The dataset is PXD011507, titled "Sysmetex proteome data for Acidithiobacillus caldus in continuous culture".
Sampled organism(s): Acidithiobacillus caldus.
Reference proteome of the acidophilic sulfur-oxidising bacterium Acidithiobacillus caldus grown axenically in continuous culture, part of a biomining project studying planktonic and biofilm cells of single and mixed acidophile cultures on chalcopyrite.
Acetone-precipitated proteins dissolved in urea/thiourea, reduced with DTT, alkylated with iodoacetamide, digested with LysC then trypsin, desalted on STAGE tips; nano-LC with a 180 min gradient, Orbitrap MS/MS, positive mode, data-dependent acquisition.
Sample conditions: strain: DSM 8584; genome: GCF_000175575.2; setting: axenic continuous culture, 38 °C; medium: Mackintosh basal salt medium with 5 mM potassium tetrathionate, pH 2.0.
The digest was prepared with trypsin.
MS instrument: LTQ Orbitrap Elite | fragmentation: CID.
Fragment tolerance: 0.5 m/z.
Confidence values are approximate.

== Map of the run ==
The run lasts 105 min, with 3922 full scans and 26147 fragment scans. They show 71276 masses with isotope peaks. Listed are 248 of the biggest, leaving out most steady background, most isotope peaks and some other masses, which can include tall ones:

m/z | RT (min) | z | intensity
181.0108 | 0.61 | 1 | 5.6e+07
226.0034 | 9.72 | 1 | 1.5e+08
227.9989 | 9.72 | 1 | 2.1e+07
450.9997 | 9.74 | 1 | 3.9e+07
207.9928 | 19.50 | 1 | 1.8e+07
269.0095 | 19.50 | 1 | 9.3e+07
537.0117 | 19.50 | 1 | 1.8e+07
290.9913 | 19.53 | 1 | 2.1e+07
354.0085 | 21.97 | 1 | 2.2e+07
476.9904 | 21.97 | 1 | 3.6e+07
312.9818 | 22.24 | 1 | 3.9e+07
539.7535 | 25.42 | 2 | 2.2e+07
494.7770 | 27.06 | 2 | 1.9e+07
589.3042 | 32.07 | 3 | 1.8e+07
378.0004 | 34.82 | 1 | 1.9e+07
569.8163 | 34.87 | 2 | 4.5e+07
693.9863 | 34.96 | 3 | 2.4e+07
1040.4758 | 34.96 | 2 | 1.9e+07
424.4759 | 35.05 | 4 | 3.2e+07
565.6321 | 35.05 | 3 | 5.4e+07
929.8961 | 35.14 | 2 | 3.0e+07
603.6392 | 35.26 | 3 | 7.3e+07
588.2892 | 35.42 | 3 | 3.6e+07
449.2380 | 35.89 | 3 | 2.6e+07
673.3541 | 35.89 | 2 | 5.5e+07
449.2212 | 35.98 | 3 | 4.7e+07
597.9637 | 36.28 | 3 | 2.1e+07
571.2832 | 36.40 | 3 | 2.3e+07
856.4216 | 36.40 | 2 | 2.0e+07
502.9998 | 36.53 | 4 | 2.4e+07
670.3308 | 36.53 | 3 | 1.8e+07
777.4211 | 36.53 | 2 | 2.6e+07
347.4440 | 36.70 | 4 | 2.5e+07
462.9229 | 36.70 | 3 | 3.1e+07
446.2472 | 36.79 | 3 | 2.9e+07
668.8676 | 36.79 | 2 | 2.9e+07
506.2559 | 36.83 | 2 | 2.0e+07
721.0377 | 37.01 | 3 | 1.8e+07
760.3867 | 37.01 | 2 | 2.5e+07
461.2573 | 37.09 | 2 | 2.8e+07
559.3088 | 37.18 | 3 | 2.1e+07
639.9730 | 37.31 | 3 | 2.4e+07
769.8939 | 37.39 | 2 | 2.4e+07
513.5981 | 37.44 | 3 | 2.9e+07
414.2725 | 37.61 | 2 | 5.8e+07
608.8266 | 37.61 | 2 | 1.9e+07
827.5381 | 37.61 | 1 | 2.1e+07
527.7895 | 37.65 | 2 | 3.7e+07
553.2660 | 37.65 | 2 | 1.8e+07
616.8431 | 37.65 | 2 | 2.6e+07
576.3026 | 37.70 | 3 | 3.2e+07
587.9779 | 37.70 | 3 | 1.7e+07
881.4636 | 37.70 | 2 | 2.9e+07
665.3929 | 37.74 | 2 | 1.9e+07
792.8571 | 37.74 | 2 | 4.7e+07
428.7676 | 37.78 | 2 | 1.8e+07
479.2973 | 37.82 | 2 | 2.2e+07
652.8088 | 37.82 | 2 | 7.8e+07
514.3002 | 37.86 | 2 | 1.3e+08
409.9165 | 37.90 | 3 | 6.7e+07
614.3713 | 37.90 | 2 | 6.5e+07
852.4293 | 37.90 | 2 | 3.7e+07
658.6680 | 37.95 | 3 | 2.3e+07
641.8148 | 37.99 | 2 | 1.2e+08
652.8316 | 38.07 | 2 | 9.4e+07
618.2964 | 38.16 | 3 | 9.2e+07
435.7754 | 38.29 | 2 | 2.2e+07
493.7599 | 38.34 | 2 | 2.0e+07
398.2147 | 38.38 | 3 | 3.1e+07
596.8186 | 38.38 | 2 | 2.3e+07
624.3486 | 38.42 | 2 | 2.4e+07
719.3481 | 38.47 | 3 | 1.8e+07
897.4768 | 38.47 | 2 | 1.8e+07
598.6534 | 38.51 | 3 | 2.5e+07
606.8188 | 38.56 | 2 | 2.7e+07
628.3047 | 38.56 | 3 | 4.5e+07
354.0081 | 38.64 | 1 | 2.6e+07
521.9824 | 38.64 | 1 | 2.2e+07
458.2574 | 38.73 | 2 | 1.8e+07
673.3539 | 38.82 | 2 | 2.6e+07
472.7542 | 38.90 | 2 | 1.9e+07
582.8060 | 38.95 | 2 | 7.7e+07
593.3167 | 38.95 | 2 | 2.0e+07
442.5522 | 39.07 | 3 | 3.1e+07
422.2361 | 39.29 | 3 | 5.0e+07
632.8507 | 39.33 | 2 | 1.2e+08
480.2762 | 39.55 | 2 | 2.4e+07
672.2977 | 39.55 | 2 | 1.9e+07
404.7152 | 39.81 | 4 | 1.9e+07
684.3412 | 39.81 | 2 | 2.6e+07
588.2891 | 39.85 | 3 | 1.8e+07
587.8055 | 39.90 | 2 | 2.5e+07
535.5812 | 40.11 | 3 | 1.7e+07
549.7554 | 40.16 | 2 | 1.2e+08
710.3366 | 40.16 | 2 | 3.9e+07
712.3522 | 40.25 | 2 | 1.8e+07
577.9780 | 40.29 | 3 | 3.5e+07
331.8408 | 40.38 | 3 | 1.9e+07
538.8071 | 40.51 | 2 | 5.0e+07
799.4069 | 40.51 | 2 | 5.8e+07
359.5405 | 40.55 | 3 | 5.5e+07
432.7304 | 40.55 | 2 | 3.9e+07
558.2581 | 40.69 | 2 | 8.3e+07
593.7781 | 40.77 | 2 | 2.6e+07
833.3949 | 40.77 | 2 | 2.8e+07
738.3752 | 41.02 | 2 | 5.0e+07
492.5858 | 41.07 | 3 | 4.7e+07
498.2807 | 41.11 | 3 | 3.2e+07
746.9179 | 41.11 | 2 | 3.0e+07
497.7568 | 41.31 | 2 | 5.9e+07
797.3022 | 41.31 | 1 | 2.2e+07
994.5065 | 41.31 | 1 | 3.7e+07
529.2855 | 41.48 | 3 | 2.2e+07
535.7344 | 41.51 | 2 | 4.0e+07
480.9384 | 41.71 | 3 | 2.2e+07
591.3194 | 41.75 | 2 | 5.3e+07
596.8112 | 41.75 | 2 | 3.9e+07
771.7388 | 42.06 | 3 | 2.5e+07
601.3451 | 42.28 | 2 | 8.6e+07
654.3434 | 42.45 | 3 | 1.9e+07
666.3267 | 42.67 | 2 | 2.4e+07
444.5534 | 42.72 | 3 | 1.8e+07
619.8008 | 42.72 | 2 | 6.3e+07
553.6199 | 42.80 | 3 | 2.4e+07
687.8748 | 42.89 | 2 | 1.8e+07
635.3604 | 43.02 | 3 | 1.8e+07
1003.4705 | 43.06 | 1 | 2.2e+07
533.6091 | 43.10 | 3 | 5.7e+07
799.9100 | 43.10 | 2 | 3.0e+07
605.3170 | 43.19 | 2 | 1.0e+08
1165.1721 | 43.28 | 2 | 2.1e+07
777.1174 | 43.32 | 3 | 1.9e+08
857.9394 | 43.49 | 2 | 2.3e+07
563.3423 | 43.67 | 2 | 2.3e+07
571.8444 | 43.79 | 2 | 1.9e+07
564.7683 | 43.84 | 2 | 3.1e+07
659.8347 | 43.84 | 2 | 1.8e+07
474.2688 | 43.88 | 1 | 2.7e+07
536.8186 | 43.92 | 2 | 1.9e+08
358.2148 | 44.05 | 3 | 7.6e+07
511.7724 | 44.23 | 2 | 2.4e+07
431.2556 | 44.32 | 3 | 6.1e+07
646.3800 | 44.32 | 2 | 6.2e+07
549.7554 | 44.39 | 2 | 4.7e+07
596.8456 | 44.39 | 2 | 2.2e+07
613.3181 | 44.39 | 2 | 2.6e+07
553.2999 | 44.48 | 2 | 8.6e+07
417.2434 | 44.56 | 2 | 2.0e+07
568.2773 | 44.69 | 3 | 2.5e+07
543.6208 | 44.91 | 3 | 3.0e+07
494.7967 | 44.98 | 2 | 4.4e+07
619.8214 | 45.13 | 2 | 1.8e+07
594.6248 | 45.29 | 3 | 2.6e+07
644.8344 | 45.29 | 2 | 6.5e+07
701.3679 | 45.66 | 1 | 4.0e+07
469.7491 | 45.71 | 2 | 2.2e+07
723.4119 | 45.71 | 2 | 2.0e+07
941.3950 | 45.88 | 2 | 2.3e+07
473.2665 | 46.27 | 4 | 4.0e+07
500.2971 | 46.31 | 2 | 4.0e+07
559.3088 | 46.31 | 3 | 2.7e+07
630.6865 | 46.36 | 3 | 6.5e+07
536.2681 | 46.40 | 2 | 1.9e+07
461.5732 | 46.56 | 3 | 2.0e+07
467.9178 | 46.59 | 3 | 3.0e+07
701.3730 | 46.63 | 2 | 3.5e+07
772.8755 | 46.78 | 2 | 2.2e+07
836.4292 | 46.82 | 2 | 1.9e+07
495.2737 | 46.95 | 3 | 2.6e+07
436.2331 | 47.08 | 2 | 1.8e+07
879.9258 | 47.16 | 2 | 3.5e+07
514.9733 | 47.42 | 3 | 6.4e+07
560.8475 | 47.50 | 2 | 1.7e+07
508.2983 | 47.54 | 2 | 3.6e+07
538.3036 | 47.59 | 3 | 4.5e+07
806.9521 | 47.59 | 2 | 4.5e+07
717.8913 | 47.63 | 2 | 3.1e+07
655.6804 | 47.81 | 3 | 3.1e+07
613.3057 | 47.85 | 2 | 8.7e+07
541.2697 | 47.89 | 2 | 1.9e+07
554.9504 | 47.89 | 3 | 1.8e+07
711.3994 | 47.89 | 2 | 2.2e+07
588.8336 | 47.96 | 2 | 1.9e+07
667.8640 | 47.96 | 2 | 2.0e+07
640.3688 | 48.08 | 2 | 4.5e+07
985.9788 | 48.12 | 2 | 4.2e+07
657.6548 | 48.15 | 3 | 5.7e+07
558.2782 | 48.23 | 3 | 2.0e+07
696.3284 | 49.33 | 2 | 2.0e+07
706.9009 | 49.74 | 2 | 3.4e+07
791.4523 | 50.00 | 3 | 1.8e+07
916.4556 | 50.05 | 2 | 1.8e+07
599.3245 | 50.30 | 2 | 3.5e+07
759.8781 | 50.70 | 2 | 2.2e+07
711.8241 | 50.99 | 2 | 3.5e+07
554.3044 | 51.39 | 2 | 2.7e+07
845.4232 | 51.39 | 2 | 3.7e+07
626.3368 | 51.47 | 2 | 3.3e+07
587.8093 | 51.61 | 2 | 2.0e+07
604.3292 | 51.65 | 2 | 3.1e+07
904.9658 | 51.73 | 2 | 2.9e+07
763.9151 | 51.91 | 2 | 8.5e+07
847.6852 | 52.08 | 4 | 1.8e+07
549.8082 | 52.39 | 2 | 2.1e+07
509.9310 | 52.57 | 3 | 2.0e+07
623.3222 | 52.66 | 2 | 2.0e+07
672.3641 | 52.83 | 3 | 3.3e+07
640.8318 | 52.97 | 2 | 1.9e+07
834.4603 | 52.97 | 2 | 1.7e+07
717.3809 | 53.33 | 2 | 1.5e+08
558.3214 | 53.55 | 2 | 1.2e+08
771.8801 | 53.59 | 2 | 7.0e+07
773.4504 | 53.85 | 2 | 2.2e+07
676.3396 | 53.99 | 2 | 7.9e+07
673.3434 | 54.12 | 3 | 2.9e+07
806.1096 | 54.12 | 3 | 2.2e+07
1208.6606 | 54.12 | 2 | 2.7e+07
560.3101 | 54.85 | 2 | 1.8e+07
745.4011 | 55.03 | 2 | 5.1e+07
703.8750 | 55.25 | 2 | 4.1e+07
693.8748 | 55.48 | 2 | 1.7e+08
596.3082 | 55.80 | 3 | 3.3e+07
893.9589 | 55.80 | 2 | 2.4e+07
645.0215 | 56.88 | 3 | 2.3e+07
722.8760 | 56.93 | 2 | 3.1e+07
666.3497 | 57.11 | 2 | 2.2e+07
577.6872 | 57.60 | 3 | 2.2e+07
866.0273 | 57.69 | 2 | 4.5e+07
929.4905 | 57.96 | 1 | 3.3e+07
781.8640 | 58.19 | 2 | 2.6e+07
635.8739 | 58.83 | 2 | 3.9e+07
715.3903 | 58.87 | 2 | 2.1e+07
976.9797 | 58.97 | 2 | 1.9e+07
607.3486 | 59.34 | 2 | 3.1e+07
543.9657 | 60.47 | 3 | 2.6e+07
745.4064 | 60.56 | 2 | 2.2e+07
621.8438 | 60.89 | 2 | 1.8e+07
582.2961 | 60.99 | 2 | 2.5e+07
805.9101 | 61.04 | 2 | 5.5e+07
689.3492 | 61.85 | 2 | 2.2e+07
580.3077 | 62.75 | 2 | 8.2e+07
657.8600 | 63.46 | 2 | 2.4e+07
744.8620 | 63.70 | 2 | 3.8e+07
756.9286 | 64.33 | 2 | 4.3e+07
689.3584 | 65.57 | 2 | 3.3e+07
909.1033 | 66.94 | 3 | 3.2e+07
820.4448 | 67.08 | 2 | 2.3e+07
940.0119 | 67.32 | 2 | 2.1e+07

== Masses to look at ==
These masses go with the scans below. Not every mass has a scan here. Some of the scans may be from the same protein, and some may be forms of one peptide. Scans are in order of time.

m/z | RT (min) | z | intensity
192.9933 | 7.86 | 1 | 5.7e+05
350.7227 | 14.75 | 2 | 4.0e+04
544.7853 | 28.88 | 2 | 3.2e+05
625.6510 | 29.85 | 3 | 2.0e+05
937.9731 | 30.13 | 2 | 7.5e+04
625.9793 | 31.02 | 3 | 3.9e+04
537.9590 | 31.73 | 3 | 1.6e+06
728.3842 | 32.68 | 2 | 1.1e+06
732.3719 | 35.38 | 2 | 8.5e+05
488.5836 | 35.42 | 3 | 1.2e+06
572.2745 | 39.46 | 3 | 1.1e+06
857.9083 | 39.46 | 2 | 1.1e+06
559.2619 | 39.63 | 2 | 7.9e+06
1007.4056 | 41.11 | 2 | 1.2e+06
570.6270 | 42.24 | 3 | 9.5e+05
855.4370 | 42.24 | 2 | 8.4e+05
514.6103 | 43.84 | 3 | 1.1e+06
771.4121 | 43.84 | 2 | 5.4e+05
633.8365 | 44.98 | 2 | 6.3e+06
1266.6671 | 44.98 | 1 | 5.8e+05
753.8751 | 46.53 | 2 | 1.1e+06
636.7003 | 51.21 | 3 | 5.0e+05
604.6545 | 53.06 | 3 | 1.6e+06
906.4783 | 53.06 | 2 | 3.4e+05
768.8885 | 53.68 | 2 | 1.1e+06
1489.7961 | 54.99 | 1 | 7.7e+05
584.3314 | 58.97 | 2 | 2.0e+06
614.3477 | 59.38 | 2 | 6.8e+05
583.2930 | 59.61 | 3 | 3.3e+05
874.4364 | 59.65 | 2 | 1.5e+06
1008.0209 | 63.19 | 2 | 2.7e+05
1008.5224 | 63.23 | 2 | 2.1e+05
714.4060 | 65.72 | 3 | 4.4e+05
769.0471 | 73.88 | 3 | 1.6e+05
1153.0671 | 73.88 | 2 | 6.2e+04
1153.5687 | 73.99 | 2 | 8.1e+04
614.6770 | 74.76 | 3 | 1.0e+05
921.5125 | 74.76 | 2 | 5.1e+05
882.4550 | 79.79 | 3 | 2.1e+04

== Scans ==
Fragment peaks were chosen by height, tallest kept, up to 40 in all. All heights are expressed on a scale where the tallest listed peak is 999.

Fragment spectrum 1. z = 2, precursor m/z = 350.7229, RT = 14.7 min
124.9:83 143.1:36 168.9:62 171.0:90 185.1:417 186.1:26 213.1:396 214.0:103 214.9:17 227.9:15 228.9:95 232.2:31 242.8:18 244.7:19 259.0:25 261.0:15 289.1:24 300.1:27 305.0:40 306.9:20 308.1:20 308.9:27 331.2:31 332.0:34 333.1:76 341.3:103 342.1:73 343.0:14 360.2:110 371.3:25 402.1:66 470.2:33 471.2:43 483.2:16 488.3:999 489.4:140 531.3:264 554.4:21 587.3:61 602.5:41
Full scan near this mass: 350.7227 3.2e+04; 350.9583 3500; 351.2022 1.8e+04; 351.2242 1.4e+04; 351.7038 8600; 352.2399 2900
What it could be:
1) LVQAAAK - 99%
Peak labels: {"y5": 488.3, "a2": 185.1, "b2": 213.1, "y5+i": 489.4, "y4": 360.2, "b3": 341.3, "y6": 587.3, "y5-17": 471.2, "y5-18": 470.2, "y3": 289.1, "b6": 554.4}

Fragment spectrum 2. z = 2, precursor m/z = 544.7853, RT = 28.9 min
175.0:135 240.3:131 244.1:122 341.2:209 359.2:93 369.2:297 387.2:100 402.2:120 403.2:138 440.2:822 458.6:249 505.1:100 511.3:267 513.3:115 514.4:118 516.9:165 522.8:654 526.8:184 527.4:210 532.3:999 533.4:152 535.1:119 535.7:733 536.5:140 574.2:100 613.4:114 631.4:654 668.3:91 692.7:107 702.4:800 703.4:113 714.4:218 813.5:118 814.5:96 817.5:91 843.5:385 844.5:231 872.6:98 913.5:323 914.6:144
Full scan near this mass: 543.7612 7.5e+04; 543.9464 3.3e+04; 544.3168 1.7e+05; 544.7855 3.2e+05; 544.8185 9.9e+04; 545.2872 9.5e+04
What it could be:
1) ESGLAVEQAGK - 99%
Peak labels: {"y5": 532.3, "b5-18": 440.2, "y7": 702.4, "precursor-18^2": 535.7, "y6": 631.4, "b4-18": 369.2, "y5+i": 533.4, "y4": 403.2, "y6-18": 613.4, "y7+i": 703.4, "b4": 387.2, "y9": 872.6, "a4": 359.2, "b7-18": 668.3}

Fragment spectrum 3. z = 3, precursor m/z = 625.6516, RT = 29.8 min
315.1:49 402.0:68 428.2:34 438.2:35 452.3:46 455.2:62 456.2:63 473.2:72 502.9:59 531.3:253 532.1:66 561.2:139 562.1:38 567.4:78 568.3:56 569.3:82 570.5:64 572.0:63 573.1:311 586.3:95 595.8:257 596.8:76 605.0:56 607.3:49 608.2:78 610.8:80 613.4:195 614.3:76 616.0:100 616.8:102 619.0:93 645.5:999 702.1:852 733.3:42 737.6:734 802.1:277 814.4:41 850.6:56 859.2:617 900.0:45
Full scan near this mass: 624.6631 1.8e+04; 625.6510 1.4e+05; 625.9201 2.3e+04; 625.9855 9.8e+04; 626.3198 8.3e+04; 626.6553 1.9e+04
What it could be:
1) SANEAIVEGTTNRGQTAR - 99%
Peak labels: {"y12^2": 645.5, "y13^2": 702.1, "y14^2": 737.6, "y16^2": 859.2, "y16^3": 573.1, "y15^2 or y7": 802.1, "y11^2": 595.8, "y10^2": 531.3, "b6": 586.3, "b5": 473.2, "b4": 402.0, "b5-18": 455.2, "y9^2": 502.9, "y8^2": 452.3, "b8": 814.4}

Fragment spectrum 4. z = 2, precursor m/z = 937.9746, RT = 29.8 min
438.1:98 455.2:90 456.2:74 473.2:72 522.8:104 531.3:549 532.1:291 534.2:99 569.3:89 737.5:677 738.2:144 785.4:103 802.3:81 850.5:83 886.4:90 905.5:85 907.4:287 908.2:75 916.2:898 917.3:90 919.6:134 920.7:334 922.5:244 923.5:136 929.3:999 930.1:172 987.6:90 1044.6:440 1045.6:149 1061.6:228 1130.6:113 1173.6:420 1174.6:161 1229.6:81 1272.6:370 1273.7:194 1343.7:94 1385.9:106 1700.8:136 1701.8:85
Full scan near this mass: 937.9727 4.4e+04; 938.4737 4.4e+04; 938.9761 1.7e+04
Same neutral mass as scan 3, in a different charge state and at about the same time. Recurring here: that scan's b5, y10^2 and y14^2.
What it could be:
1) SANEAIVEGTTNRGQTAR - 90%
Peak labels: {"precursor-18^2": 929.3, "y14^2": 737.5, "y10^2": 531.3, "y10-17": 1044.6, "y11-17": 1173.6, "y12-17": 1272.6, "y10": 1061.6, "y12-17+i": 1273.7, "y11-17+i": 1174.6, "y10-17+i": 1045.6, "b17": 1700.8, "y7-17": 785.4, "b13": 1343.7, "b5-18": 455.2, "y9-17": 987.6, "y8-17": 886.4, "b6-17": 569.3, "b17+i": 1701.8, "y7": 802.3, "b5": 473.2}

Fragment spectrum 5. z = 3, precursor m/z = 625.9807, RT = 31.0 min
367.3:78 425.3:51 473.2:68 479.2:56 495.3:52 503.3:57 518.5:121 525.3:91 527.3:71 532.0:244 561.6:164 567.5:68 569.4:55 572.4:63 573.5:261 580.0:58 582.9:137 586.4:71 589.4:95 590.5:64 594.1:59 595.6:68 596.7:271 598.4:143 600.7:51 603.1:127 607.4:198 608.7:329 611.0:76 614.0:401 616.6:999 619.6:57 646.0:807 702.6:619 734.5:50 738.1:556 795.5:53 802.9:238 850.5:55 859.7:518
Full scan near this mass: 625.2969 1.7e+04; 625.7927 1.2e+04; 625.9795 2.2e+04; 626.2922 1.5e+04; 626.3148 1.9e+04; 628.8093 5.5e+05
Compared with scan 3, the neutral mass is about 0.99 Da heavier. The peaks in common include that scan's b5, b6, y9^2, y12^2 and y16^3.
What it could be:
1) SANEAIVEGTTNRGQ[Deamidated]TAR - 55%
2) SANEAIVEGTTN[Deamidated]RGQTAR - 30%
Peak labels for the leading candidate: {"y12^2": 646.0, "y13^2": 702.6, "y14^2": 738.1, "y16^2": 859.7, "y11^2": 596.7, "y16^3": 573.5, "y10^2": 532.0, "y15^2": 802.9, "b6": 586.4, "b5": 473.2, "y9^2": 503.3, "b6-17": 569.4}

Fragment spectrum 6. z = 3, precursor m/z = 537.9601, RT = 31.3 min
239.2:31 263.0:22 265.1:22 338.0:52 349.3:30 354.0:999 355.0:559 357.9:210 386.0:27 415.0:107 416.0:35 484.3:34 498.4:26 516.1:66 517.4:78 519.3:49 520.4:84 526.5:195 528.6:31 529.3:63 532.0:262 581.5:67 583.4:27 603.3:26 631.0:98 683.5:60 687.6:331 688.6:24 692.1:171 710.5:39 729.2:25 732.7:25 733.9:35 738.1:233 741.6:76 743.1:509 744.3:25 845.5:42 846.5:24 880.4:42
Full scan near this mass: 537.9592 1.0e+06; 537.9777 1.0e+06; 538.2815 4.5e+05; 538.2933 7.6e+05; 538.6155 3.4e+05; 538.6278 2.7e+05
What it could be:
1) HTLVTSGSDQAALRR - 90%
Peak labels: {"y13^2": 687.6, "precursor-18^3": 532.0, "y14^2": 738.1, "y6^2": 357.9, "y7^2 or y12-18^3": 415.0, "y12^2": 631.0, "y11^2": 581.5, "b9-18": 880.4, "b2": 239.2}

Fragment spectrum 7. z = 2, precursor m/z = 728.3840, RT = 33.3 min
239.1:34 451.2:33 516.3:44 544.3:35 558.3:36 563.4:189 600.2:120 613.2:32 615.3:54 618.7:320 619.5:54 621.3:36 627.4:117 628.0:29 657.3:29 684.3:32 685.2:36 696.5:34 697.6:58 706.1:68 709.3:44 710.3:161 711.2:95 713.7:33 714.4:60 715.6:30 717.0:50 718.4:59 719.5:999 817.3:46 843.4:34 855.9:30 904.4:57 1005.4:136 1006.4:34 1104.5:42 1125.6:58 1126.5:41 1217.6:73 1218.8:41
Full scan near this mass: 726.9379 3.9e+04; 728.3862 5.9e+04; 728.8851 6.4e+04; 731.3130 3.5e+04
What it could be:
1) HTLVTSGSDQAALR - 99%
Peak labels: {"precursor-18^2": 719.5, "y10": 1005.4, "y12-18^2": 600.2, "y12": 1217.6, "y9": 904.4, "y8": 817.3, "y11": 1104.5, "y12+i": 1218.8, "y5": 558.3, "b6-18": 621.3, "y10+i": 1006.4, "b2": 239.1, "b4": 451.2}

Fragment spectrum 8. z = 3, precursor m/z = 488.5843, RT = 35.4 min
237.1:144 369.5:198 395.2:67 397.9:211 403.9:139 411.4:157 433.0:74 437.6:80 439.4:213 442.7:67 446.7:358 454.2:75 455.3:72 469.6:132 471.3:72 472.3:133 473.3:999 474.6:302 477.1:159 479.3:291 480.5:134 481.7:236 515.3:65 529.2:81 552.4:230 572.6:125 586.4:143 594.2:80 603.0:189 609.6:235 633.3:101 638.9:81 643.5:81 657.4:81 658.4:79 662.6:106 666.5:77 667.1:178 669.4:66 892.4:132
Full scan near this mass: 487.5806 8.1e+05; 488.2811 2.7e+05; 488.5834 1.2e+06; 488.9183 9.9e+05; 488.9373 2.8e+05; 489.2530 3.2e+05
What it could be:
1) MQRFEEAVPATGK - 90%
Peak labels: {"y5": 473.3, "b7^2": 446.7, "y11^2": 603.0, "y12^2": 667.1, "b6^2": 411.4, "b7": 892.4, "y6": 572.6, "y7": 643.5}

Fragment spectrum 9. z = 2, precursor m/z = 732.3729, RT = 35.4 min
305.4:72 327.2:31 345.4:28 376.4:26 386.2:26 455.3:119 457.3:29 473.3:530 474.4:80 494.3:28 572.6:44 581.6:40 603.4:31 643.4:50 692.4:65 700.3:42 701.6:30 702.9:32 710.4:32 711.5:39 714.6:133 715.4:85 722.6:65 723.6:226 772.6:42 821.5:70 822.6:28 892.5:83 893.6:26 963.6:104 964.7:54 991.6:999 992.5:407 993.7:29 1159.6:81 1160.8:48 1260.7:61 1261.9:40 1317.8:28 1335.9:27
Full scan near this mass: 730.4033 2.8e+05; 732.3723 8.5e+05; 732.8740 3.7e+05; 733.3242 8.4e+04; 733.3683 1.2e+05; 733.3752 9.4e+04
The same neutral mass as scan 8, at another charge and at about the same time. Recurring here: that scan's b7, y5, y6 and y7.
What it could be:
1) MQRFEEAVPATGK - 99%
Peak labels: {"b8": 991.6, "y5": 473.3, "b8+i": 992.5, "precursor-18^2": 723.6, "y5-18": 455.3, "a8": 963.6, "b7": 892.5, "b10": 1159.6, "y5+i": 474.4, "y3": 305.4, "b6": 821.5, "b5": 692.4, "b11": 1260.7, "y7": 643.4, "b10+i": 1160.8, "y6": 572.6, "y8": 772.6, "b11+i": 1261.9, "b6+i": 822.6, "b12": 1317.8, "y4": 376.4, "b7+i": 893.6}

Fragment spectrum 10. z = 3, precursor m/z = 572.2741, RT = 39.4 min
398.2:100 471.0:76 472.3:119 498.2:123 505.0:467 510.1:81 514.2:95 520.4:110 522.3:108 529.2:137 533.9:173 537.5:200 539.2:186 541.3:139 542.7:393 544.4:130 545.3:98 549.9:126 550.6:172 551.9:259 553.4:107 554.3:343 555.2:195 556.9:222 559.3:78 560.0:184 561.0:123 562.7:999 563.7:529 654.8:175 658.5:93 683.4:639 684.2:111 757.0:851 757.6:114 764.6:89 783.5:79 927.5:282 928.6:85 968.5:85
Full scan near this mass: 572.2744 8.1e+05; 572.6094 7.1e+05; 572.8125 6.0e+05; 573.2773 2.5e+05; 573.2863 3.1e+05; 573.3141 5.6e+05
What it could be:
1) SDFGGQSDFTEQIRK - 90%
Peak labels: {"y9^2": 562.7, "y13^2": 757.0, "y12^2": 683.4, "y13^3": 505.0, "y11^2": 654.8, "y4": 544.4, "b9^2": 471.0}

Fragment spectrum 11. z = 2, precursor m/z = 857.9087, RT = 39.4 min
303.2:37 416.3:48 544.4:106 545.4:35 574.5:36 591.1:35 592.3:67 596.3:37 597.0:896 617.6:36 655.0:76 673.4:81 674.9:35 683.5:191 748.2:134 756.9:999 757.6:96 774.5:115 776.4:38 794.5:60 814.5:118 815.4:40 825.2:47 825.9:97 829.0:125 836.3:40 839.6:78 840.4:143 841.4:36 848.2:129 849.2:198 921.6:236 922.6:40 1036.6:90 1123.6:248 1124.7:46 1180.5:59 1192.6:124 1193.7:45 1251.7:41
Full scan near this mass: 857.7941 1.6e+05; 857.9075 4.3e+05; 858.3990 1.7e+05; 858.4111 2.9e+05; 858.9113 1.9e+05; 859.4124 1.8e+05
Same neutral mass as scan 10, in a different charge state and at about the same time. Shared peaks include that scan's y4, y11^2, y12^2 and y13^2.
What it could be:
1) SDFGGQSDFTEQIRK - 99%
Peak labels: {"y13^2": 756.9, "y9": 1123.6, "y7": 921.6, "precursor-18^2": 849.2, "y12^2": 683.5, "y13-18^2": 748.2, "y14^2": 814.5, "y6": 774.5, "y4": 544.4, "y8": 1036.6, "y5": 673.4, "y11^2": 655.0, "b6": 592.3, "b8": 794.5, "y3": 416.3, "y9+i": 1124.7, "y10": 1251.7, "y7+i": 922.6, "b8-18": 776.4, "y2": 303.2, "y4+i": 545.4}

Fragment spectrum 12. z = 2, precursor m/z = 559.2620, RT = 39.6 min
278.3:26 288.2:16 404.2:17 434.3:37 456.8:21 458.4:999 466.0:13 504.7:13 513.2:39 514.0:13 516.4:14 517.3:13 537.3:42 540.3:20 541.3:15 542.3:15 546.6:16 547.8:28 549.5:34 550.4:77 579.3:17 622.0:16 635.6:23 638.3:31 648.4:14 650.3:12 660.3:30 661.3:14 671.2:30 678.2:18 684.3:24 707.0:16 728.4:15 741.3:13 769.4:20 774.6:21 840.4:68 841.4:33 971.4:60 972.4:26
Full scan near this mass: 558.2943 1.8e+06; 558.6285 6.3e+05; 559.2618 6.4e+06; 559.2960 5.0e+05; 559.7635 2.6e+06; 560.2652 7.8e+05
What it could be: not identified

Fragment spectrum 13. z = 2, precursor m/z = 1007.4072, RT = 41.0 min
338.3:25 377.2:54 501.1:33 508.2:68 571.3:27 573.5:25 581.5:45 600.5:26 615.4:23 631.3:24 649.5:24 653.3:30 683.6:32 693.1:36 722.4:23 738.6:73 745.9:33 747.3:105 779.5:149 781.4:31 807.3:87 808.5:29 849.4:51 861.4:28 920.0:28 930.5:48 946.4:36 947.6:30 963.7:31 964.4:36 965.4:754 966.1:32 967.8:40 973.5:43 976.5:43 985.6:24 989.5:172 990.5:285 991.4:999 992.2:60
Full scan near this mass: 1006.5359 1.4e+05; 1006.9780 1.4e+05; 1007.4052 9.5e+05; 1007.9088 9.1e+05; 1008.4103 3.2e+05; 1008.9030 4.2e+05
What it could be: unidentified

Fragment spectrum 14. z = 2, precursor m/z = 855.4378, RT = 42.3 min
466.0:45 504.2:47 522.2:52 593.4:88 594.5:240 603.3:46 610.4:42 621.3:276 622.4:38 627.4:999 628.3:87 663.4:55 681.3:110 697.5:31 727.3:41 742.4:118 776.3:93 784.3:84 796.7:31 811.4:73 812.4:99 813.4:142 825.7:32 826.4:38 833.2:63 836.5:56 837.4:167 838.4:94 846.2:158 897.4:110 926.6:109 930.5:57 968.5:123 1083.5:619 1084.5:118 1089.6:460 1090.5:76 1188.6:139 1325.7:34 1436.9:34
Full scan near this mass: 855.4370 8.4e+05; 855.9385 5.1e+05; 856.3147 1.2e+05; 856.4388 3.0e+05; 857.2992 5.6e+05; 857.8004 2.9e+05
What it could be:
1) TGPEHVYLADPALGNR - 99%
Peak labels: {"y6": 627.4, "b10": 1083.5, "y10": 1089.6, "b6": 621.3, "precursor-18^2": 846.2, "y8": 813.4, "y11": 1188.6, "b9": 968.5, "b10+i": 1084.5, "y7": 742.4, "b8": 897.4, "y9": 926.6, "y14^2": 776.3, "a6": 593.4, "y6+i": 628.3, "b7": 784.3, "y10+i": 1090.5, "y12^2": 663.4, "b5": 522.2, "b5-18": 504.2, "b6-18": 603.3, "y6-17": 610.4, "b6+i": 622.4, "y12": 1325.7}

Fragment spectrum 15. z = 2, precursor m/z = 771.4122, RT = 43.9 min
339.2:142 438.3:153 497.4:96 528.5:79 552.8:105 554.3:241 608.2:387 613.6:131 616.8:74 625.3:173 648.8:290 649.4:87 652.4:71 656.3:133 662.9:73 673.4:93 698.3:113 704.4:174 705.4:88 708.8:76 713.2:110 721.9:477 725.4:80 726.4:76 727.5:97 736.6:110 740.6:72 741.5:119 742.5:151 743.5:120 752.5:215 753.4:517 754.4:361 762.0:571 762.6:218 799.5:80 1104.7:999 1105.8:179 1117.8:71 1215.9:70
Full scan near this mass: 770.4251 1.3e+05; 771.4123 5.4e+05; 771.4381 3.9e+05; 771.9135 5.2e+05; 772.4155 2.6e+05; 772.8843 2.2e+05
What it could be:
1) VPLQPAHFGYDVAK - 99%
Peak labels: {"y10": 1104.7, "precursor-18^2": 762.0, "y13^2": 721.9, "y10+i": 1105.8, "b4": 438.3, "b11^2": 613.6, "y10^2": 552.8, "y12^2": 673.4, "b7-18": 725.4, "y7": 799.5, "y11^2": 616.8, "b12^2": 662.9, "y6": 652.4}

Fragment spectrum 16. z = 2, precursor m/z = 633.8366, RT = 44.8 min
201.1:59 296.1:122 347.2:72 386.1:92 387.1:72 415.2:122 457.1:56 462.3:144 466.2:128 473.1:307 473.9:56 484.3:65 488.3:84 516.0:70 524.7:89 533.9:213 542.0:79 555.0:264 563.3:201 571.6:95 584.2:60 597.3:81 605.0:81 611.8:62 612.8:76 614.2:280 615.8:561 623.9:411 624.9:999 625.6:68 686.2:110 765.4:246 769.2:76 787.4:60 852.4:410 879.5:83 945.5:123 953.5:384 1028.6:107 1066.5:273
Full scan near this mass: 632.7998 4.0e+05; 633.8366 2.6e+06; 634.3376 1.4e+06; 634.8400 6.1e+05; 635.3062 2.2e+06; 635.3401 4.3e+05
What it could be:
1) VTLTSMATDVTK - 99%
Peak labels: {"precursor-18^2": 624.9, "y8": 852.4, "y9": 953.5, "y10": 1066.5, "y7": 765.4, "y10^2": 533.9, "y5": 563.3, "y4": 462.3, "b3-18": 296.1, "b4": 415.2, "y3": 347.2, "b5-18": 484.3, "b8-18": 787.4, "y11^2": 584.2, "b2": 201.1}

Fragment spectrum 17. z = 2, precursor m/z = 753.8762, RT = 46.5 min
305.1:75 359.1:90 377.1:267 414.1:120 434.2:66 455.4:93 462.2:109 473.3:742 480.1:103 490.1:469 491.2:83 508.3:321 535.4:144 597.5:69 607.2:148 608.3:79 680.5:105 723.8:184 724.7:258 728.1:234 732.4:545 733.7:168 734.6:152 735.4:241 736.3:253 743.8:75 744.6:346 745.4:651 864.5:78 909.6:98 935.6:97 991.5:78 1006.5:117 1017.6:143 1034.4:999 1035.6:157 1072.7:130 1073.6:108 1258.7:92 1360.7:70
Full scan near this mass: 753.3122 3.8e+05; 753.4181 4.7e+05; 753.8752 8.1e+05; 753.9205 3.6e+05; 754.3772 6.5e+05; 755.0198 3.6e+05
What it could be:
1) [Carbamyl]-MQRFEEAVPATGK - 45%
Peak labels: {"b8": 1034.4, "y5": 473.3, "precursor-18^2": 744.6, "b5": 735.4, "b8+i": 1035.6, "a8": 1006.5, "b7": 935.6, "y5-18": 455.4, "y4-17": 359.1, "b6": 864.5, "y3": 305.1, "b12": 1360.7}

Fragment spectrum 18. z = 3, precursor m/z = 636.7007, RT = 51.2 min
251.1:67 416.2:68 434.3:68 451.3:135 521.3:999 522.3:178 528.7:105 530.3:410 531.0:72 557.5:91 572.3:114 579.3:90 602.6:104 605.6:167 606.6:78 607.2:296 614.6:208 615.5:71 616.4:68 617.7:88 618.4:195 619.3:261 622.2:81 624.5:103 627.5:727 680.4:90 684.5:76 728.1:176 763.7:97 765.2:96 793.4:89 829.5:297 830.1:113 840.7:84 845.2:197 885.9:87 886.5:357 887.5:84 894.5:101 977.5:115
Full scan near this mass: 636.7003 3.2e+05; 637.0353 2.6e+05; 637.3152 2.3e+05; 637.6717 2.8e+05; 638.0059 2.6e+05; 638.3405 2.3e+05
What it could be:
1) HIEGSGVLTKPTLDIISK - 90%
Peak labels: {"b15^3": 521.3, "y8": 886.5, "b9": 894.5, "y15^2": 765.2, "b7": 680.4, "b8": 793.4, "y17^2": 885.9, "y8+i": 887.5, "b2": 251.1}

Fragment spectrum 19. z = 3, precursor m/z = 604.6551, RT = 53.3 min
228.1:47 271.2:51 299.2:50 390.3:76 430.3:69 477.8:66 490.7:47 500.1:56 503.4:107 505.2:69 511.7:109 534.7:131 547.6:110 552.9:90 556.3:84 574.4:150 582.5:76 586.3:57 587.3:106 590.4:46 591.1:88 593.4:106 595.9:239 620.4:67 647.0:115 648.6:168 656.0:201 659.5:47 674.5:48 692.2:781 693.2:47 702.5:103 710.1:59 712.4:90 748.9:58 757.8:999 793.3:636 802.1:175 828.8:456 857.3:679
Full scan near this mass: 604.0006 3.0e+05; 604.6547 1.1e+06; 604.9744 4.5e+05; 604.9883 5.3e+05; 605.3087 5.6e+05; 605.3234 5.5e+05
What it could be:
1) VGAAMSDLLTGHGSLVQR - 99%
Peak labels: {"y14^2": 757.8, "y13^2": 692.2, "y17^2": 857.3, "y15^2": 793.3, "y16^2": 828.8, "y12^2": 648.6, "y10^2": 534.7, "y16^3": 552.9, "y11^2": 591.1, "b5": 430.3, "y9^2": 477.8, "a4": 271.2, "b4": 299.2, "b3": 228.1, "y6": 659.5}

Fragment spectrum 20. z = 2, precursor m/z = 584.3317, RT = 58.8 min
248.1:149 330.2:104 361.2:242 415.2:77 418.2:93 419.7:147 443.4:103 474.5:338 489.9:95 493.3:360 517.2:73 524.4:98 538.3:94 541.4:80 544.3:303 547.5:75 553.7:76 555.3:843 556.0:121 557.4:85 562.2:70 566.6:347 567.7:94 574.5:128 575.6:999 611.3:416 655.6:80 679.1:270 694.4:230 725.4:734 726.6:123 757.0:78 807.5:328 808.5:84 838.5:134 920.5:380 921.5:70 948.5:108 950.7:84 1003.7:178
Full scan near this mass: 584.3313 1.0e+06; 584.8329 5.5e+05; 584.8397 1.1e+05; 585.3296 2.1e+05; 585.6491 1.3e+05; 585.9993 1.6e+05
What it could be:
1) [Gln->pyro-Glu]-QAFLNHILTK - 99%
Peak labels: {"precursor-18^2": 575.6, "y6": 725.4, "y5": 611.3, "b8": 920.5, "y8^2": 493.3, "y4": 474.5, "b7": 807.5, "y3": 361.2, "b6": 694.4, "y2": 248.1, "y7^2": 419.7, "y7": 838.5, "y6+i": 726.6, "b3": 330.2, "b4": 443.4, "b5": 557.4, "b7+i": 808.5, "a4": 415.2, "b8+i": 921.5}

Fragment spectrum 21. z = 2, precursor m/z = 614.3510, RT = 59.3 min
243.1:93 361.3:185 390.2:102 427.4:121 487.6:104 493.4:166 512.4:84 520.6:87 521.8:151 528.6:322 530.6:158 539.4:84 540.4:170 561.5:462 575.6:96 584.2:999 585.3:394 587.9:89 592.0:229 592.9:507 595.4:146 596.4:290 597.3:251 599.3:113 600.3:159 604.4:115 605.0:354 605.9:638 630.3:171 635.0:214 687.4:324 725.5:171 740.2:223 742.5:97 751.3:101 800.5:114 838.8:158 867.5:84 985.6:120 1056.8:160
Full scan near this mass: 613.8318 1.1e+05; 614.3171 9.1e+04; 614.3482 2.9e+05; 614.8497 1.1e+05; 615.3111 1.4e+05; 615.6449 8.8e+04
Compared with scan 20, this peptide measures about 60.04 Da heavier. Shared peaks include scan 20's y3, y6, y7 and y8^2. Moved by the same mass: that scan's b3 to 390.2, b7 to 867.5.
What it could be:
1) [Carbamyl]-QAFLNHILTK - 85%
Peak labels: {"precursor-18^2": 605.0, "y9^2": 528.6, "y3": 361.3, "y6": 725.5, "y8^2": 493.4, "y9": 1056.8, "b5-17": 600.3, "y7": 838.8, "y8": 985.6, "b5-18": 599.3, "b3": 390.2, "b2": 243.1, "b7": 867.5}

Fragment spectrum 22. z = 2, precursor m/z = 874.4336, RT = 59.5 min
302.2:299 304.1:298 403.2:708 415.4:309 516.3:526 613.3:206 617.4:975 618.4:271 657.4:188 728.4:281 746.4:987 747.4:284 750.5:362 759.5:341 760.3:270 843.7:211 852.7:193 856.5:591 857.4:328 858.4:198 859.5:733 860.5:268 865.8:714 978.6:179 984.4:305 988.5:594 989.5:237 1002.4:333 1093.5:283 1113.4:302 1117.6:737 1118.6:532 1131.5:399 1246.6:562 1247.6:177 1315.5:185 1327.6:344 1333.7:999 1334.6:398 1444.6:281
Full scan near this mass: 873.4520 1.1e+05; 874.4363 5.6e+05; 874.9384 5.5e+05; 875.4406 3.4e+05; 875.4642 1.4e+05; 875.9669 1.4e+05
What it could be:
1) TEALSEEELETLVER - 99%
Peak labels: {"y11": 1333.7, "y6": 746.4, "y5": 617.4, "y9": 1117.6, "y7": 859.5, "y3": 403.2, "y8": 988.5, "y10": 1246.6, "y9+i": 1118.6, "y4": 516.3, "b10": 1131.5, "y11+i": 1334.6, "b12-18": 1327.6, "y13^2": 759.5, "b9": 1002.4, "b4": 415.4, "b9-18": 984.4, "b10-18": 1113.4, "b3": 302.2, "y2": 304.1, "y6+i": 747.4, "b13": 1444.6, "y6-18": 728.4, "y5+i": 618.4, "y7+i": 860.5, "y8+i": 989.5, "b6-18": 613.3, "y11-18": 1315.5, "y10+i": 1247.6}

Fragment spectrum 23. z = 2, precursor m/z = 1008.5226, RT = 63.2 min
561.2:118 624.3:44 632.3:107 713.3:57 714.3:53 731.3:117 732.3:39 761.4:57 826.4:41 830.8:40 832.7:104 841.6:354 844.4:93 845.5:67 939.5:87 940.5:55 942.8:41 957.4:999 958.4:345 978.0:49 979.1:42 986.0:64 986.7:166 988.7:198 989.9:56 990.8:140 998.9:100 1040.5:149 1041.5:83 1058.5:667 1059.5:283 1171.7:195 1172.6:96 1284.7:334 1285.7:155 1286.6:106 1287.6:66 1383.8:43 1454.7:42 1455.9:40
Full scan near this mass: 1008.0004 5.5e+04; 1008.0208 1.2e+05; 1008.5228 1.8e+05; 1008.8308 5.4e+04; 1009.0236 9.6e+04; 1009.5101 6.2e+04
What it could be:
1) GFEPNSVLLTPVEAPSAMR isolated at M+1 - 75%
2) GFEPN[Deamidated]SVLLTPVEAPSAMR - 20%
Peak labels for the leading candidate: {"y9": 957.4, "y10": 1058.5, "y16^2": 841.6, "y9+i": 958.4, "y12": 1284.7, "y10+i": 1059.5, "y11": 1171.7, "y12+i": 1285.7, "b10-18 or y10-18": 1040.5, "y5": 561.2, "b7": 731.3, "y6 or b6": 632.3, "precursor-18^2": 998.9, "y11+i": 1172.6, "b8": 844.4, "b9-18": 939.5, "y7": 761.4, "b7-18": 713.3, "b14": 1454.7, "b8-18": 826.4, "b7+i": 732.3}

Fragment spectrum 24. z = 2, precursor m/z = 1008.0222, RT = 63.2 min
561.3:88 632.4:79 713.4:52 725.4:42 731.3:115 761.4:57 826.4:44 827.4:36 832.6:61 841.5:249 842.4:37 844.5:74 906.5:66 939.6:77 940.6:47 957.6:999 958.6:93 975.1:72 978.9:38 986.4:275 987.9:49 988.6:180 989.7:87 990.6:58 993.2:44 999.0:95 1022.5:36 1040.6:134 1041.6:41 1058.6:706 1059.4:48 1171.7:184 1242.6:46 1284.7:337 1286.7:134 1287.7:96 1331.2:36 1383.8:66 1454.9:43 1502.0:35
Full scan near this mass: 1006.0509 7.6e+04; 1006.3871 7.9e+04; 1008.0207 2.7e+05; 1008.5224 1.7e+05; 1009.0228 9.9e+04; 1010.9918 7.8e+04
What it could be:
1) GFEPNSVLLTPVEAPSAMR - 99%
Peak labels: {"y9": 957.6, "y10": 1058.6, "y12": 1284.7, "y16^2": 841.5, "y11": 1171.7, "b10-18 or y10-18": 1040.6, "b7": 731.3, "precursor-18^2": 999.0, "y9+i": 958.6, "y5": 561.3, "b8": 844.5, "y16-18^2": 832.6, "y7": 761.4, "b7-18": 713.4, "y10+i": 1059.4, "b8-18": 826.4, "b14": 1454.9}

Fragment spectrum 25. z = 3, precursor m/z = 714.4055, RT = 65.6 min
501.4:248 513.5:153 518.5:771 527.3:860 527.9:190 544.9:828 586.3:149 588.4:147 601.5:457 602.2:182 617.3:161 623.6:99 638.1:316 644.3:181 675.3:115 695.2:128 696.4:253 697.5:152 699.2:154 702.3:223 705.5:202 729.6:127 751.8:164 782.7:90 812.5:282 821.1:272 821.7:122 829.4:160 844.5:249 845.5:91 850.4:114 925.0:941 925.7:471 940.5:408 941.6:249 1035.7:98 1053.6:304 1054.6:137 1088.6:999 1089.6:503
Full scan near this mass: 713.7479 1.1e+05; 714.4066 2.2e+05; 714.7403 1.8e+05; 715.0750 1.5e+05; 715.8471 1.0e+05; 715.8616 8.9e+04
What it could be:
1) SADRITPAKLPFDLDAGLLK - 90%
Peak labels: {"y10": 1088.6, "b10^2": 527.3, "y10^2": 544.9, "b10-18^2": 518.5, "y10+i": 1089.6, "y11^2": 601.5, "b9": 940.5, "b10": 1053.6, "b8": 812.5, "b15^2": 821.1, "y8": 844.5, "y5": 501.4, "b6": 644.3, "b10+i": 1054.6, "y7": 729.6, "y8+i": 845.5}

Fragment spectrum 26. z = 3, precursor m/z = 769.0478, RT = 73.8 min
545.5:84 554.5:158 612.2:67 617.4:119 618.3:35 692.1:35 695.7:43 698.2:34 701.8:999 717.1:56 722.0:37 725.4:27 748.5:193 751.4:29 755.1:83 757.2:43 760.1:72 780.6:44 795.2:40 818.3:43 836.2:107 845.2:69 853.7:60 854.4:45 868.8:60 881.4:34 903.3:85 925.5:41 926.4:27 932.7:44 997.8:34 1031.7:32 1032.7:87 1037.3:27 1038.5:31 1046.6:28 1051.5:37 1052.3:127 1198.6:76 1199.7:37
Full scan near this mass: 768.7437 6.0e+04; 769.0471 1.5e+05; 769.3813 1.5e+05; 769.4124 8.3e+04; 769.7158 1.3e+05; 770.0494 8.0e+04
What it could be:
1) DVAAEVLHFTDPETYPLMTR - 90%
Peak labels: {"y9^2": 554.5, "y5": 617.4, "b15-18^2": 836.2, "b11": 1198.6, "b15^2": 845.2, "y10^2": 612.2, "y6": 780.6, "b11+i": 1199.7, "y5+i": 618.3, "y7": 881.4}

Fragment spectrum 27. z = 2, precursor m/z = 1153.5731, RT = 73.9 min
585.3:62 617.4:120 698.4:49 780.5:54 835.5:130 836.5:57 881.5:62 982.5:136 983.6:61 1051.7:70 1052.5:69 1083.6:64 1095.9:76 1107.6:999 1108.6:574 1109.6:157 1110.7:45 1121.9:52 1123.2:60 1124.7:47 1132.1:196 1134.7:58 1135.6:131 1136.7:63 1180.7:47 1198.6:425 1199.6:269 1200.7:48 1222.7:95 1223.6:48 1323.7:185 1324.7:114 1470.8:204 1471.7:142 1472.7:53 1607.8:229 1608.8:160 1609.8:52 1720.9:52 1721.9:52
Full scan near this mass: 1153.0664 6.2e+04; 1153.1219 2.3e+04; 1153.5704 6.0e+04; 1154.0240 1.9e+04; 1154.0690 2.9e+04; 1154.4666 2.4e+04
What it could be:
1) DVAAEVLHFTDPETYPLMTR isolated at M+1 - 99%
Peak labels: {"y9": 1107.6, "y9+i": 1108.6, "b11": 1198.6, "b11+i": 1199.6, "y13": 1607.8, "y12": 1470.8, "y11": 1323.7, "y13+i": 1608.8, "y12+i": 1471.7, "b9": 982.5, "b8": 835.5, "y5": 617.4, "y11+i": 1324.7, "y10": 1222.7, "y19^2": 1095.9, "b10": 1083.6, "y7": 881.5, "b6": 585.3, "b9+i": 983.6, "b8+i": 836.5, "y6": 780.5, "y14": 1720.9, "y14+i": 1721.9, "b7": 698.4, "y10+i": 1223.6, "b11-18": 1180.7}

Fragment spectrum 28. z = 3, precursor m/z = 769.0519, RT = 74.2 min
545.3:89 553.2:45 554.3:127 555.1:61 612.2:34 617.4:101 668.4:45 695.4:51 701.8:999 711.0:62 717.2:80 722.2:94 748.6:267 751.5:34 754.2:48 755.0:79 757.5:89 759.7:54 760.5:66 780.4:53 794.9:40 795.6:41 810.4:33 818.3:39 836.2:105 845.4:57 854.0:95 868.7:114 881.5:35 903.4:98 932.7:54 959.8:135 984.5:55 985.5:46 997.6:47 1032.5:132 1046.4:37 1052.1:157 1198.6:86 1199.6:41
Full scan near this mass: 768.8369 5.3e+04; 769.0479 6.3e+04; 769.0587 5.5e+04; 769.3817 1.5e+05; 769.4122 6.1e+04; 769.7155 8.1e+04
Same precursor as scan 26 and at about the same time. Shared peaks include that scan's b11, y5, y6, y7 and y9^2.
What it could be:
1) DVAAEVLHFTDPETYPLMTR - 90%
Peak labels: {"y9^2": 554.3, "b15-18^2": 836.2, "y5": 617.4, "b11": 1198.6, "y6": 780.4, "b11+i": 1199.6, "y7": 881.5}

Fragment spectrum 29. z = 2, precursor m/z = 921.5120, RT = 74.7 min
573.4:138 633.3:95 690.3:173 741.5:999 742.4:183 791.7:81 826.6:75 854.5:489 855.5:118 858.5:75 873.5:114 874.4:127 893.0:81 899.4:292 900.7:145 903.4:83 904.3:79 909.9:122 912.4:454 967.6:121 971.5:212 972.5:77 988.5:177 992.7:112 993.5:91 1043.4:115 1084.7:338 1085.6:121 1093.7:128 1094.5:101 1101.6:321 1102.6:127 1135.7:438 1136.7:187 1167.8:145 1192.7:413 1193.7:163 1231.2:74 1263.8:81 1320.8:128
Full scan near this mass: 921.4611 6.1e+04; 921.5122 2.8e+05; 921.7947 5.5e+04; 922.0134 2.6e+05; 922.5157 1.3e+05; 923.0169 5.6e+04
What it could be:
1) IFNFGAGPALLPAPVMAR - 99%
Peak labels: {"y7": 741.5, "y8": 854.5, "precursor-18^2": 912.4, "y11": 1135.7, "y12": 1192.7, "b11": 1101.6, "b10-17": 971.5, "y11+i": 1136.7, "y7+i": 742.4, "b10": 988.5, "b7-17": 690.3, "y12+i": 1193.7, "y5": 573.4, "y14": 1320.8, "b11+i": 1102.6, "y9": 967.6, "y8+i": 855.5, "b6-17": 633.3, "y16^2": 791.7, "y13": 1263.8, "b10-17+i": 972.5, "b9-17": 858.5}

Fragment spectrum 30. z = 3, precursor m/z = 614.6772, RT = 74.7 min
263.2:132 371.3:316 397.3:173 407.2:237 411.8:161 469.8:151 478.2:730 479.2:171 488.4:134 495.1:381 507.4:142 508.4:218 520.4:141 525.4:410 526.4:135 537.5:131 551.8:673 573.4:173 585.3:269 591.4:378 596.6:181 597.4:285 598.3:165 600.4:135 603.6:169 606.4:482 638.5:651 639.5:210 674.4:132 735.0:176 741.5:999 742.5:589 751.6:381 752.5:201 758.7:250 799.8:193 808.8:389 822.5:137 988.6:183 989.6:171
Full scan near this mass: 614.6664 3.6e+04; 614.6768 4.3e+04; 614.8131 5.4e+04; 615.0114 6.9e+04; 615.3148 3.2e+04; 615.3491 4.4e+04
Same neutral mass as scan 29, at another charge and at about the same time. Recurring here: scan 29's b10, y5 and y7.
What it could be:
1) IFNFGAGPALLPAPVMAR - 60%
Peak labels: {"y7": 741.5, "b11^2": 551.8, "y7+i": 742.5, "b10^2": 495.1, "y7^2": 371.3, "b10": 988.6, "y5": 573.4}

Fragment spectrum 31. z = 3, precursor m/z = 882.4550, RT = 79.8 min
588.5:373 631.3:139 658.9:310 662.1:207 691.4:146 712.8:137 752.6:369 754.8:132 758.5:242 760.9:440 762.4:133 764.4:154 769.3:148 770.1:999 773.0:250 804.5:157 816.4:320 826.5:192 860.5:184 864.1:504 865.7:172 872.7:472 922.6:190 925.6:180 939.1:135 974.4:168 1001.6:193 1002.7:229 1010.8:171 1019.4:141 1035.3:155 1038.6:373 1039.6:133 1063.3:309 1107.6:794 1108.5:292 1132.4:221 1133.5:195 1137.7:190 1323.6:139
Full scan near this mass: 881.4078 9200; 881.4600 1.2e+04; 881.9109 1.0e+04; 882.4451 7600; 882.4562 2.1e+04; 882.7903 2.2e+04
What it could be:
1) ALRDVAAEVLHFTDPETYPLMTR - 90%
Peak labels: {"b14^2": 770.1, "y9": 1107.6, "b14-18^2": 760.9, "b11^2": 588.5, "b10": 1038.6, "b19^2": 1063.3, "y9+i": 1108.5, "b12^2": 662.1, "y17-18^2": 1001.6, "b8": 826.5, "b9": 925.6, "y17^2": 1010.8, "y13^2": 804.5, "y20^3": 769.3, "y11": 1323.6, "b13^2": 712.8, "b10+i": 1039.6, "y6-18": 762.4}

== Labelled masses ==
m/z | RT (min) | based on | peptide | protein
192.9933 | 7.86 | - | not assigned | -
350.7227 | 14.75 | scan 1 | LVQAAAK | AAA family ATPase (A0A1E7YPT4)
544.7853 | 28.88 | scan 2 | ESGLAVEQAGK | AAA family ATPase (A0A1E7YPT4)
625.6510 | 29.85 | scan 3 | SANEAIVEGTTNRGQTAR | DUF3568 family protein (A0A1E7YQ62)
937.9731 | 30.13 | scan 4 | SANEAIVEGTTNRGQTAR | DUF3568 family protein (A0A1E7YQ62)
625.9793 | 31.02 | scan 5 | SANEAIVEGTTNRGQ[Deamidated]TAR (site uncertain) | DUF3568 family protein (A0A1E7YQ62)
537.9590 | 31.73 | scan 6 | HTLVTSGSDQAALRR | rpmI
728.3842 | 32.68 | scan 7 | HTLVTSGSDQAALR | rpmI
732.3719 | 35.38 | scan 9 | MQRFEEAVPATGK | Uncharacterized protein (A0A1E7YQC2)
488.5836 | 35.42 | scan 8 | MQRFEEAVPATGK | Uncharacterized protein (A0A1E7YQC2)
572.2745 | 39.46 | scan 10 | SDFGGQSDFTEQIRK | Uncharacterized protein (A0A1E7YQC2)
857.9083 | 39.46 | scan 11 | SDFGGQSDFTEQIRK | Uncharacterized protein (A0A1E7YQC2)
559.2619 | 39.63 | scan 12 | not assigned | -
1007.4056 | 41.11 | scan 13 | not assigned | -
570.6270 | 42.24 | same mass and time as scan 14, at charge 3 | TGPEHVYLADPALGNR | Peptidase C39 (A0A1E7YW14)
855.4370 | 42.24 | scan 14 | TGPEHVYLADPALGNR | Peptidase C39 (A0A1E7YW14)
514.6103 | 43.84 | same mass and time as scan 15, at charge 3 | VPLQPAHFGYDVAK | Peptidase C39 (A0A1E7YW14)
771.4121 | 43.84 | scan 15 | VPLQPAHFGYDVAK | Peptidase C39 (A0A1E7YW14)
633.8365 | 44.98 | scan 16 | VTLTSMATDVTK | DUF3568 family protein (A0A1E7YQ62)
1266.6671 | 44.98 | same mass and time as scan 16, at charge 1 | VTLTSMATDVTK | DUF3568 family protein (A0A1E7YQ62)
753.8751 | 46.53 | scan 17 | [Carbamyl]-MQRFEEAVPATGK (only a guess) | Uncharacterized protein (A0A1E7YQC2), if the peptide is right
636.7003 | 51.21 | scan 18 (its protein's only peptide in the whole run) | HIEGSGVLTKPTLDIISK | Pilus assembly protein PilN (A0A1E7YUS8) (rests on one peptide)
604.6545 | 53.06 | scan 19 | VGAAMSDLLTGHGSLVQR | Uncharacterized protein (A0A1E7YQC2)
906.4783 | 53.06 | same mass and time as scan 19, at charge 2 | VGAAMSDLLTGHGSLVQR | Uncharacterized protein (A0A1E7YQC2)
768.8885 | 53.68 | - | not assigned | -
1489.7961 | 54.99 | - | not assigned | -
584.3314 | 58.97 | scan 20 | [Gln->pyro-Glu]-QAFLNHILTK | rpmI
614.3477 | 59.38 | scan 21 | [Carbamyl]-QAFLNHILTK | rpmI
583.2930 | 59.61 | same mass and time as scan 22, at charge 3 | TEALSEEELETLVER | Uncharacterized protein (A0A1E7YQC2)
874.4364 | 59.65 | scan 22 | TEALSEEELETLVER | Uncharacterized protein (A0A1E7YQC2)
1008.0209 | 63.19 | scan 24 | GFEPNSVLLTPVEAPSAMR | Peptidase C39 (A0A1E7YW14)
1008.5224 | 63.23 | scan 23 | GFEPNSVLLTPVEAPSAMR isolated at M+1 (uncertain) | Peptidase C39 (A0A1E7YW14)
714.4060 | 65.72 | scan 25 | SADRITPAKLPFDLDAGLLK | Uncharacterized protein (A0A1E7YQC2)
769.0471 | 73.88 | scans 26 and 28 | DVAAEVLHFTDPETYPLMTR | Uncharacterized protein (A0A1E7YQC2)
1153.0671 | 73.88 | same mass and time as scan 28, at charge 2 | DVAAEVLHFTDPETYPLMTR | Uncharacterized protein (A0A1E7YQC2)
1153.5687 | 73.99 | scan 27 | DVAAEVLHFTDPETYPLMTR isolated at M+1 | Uncharacterized protein (A0A1E7YQC2)
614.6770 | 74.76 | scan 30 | IFNFGAGPALLPAPVMAR (uncertain) | serC, if the peptide is right
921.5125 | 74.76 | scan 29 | IFNFGAGPALLPAPVMAR | serC
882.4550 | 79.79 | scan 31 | ALRDVAAEVLHFTDPETYPLMTR | Uncharacterized protein (A0A1E7YQC2)

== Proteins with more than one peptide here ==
- Scans 1 and 2: 2 peptides of AAA family ATPase (BAE27_02975, A0A1E7YPT4). These scans cover residues 192-209 of its 272 residues.
- Scans 3, 4, 5 and 16: 2 peptides of DUF3568 family protein (BAE27_03500, A0A1E7YQ62). These scans cover residues 83-112 of its 172 residues.
- Scans 6, 7, 20 and 21: 3 peptides of Large ribosomal subunit protein bL35 (rpmI, A0A1E7YX26). These scans cover residues 26-35 and 46-60 of its 65 residues.
- Scans 8, 9, 10, 11, 19, 22, 25, 26, 27, 28 and 31: 7 peptides of Uncharacterized protein (BAE27_03055, A0A1E7YQC2). These scans cover residues 9-28, 66-80, 100-130, 134-156 and 236-250 of its 271 residues. Scan 17 may belong here too.
- Scans 14, 15, 23 and 24: 3 peptides of Peptidase C39 (BAE30_08140, A0A1E7YW14). These scans cover residues 157-172, 194-212 and 221-234 of its 236 residues.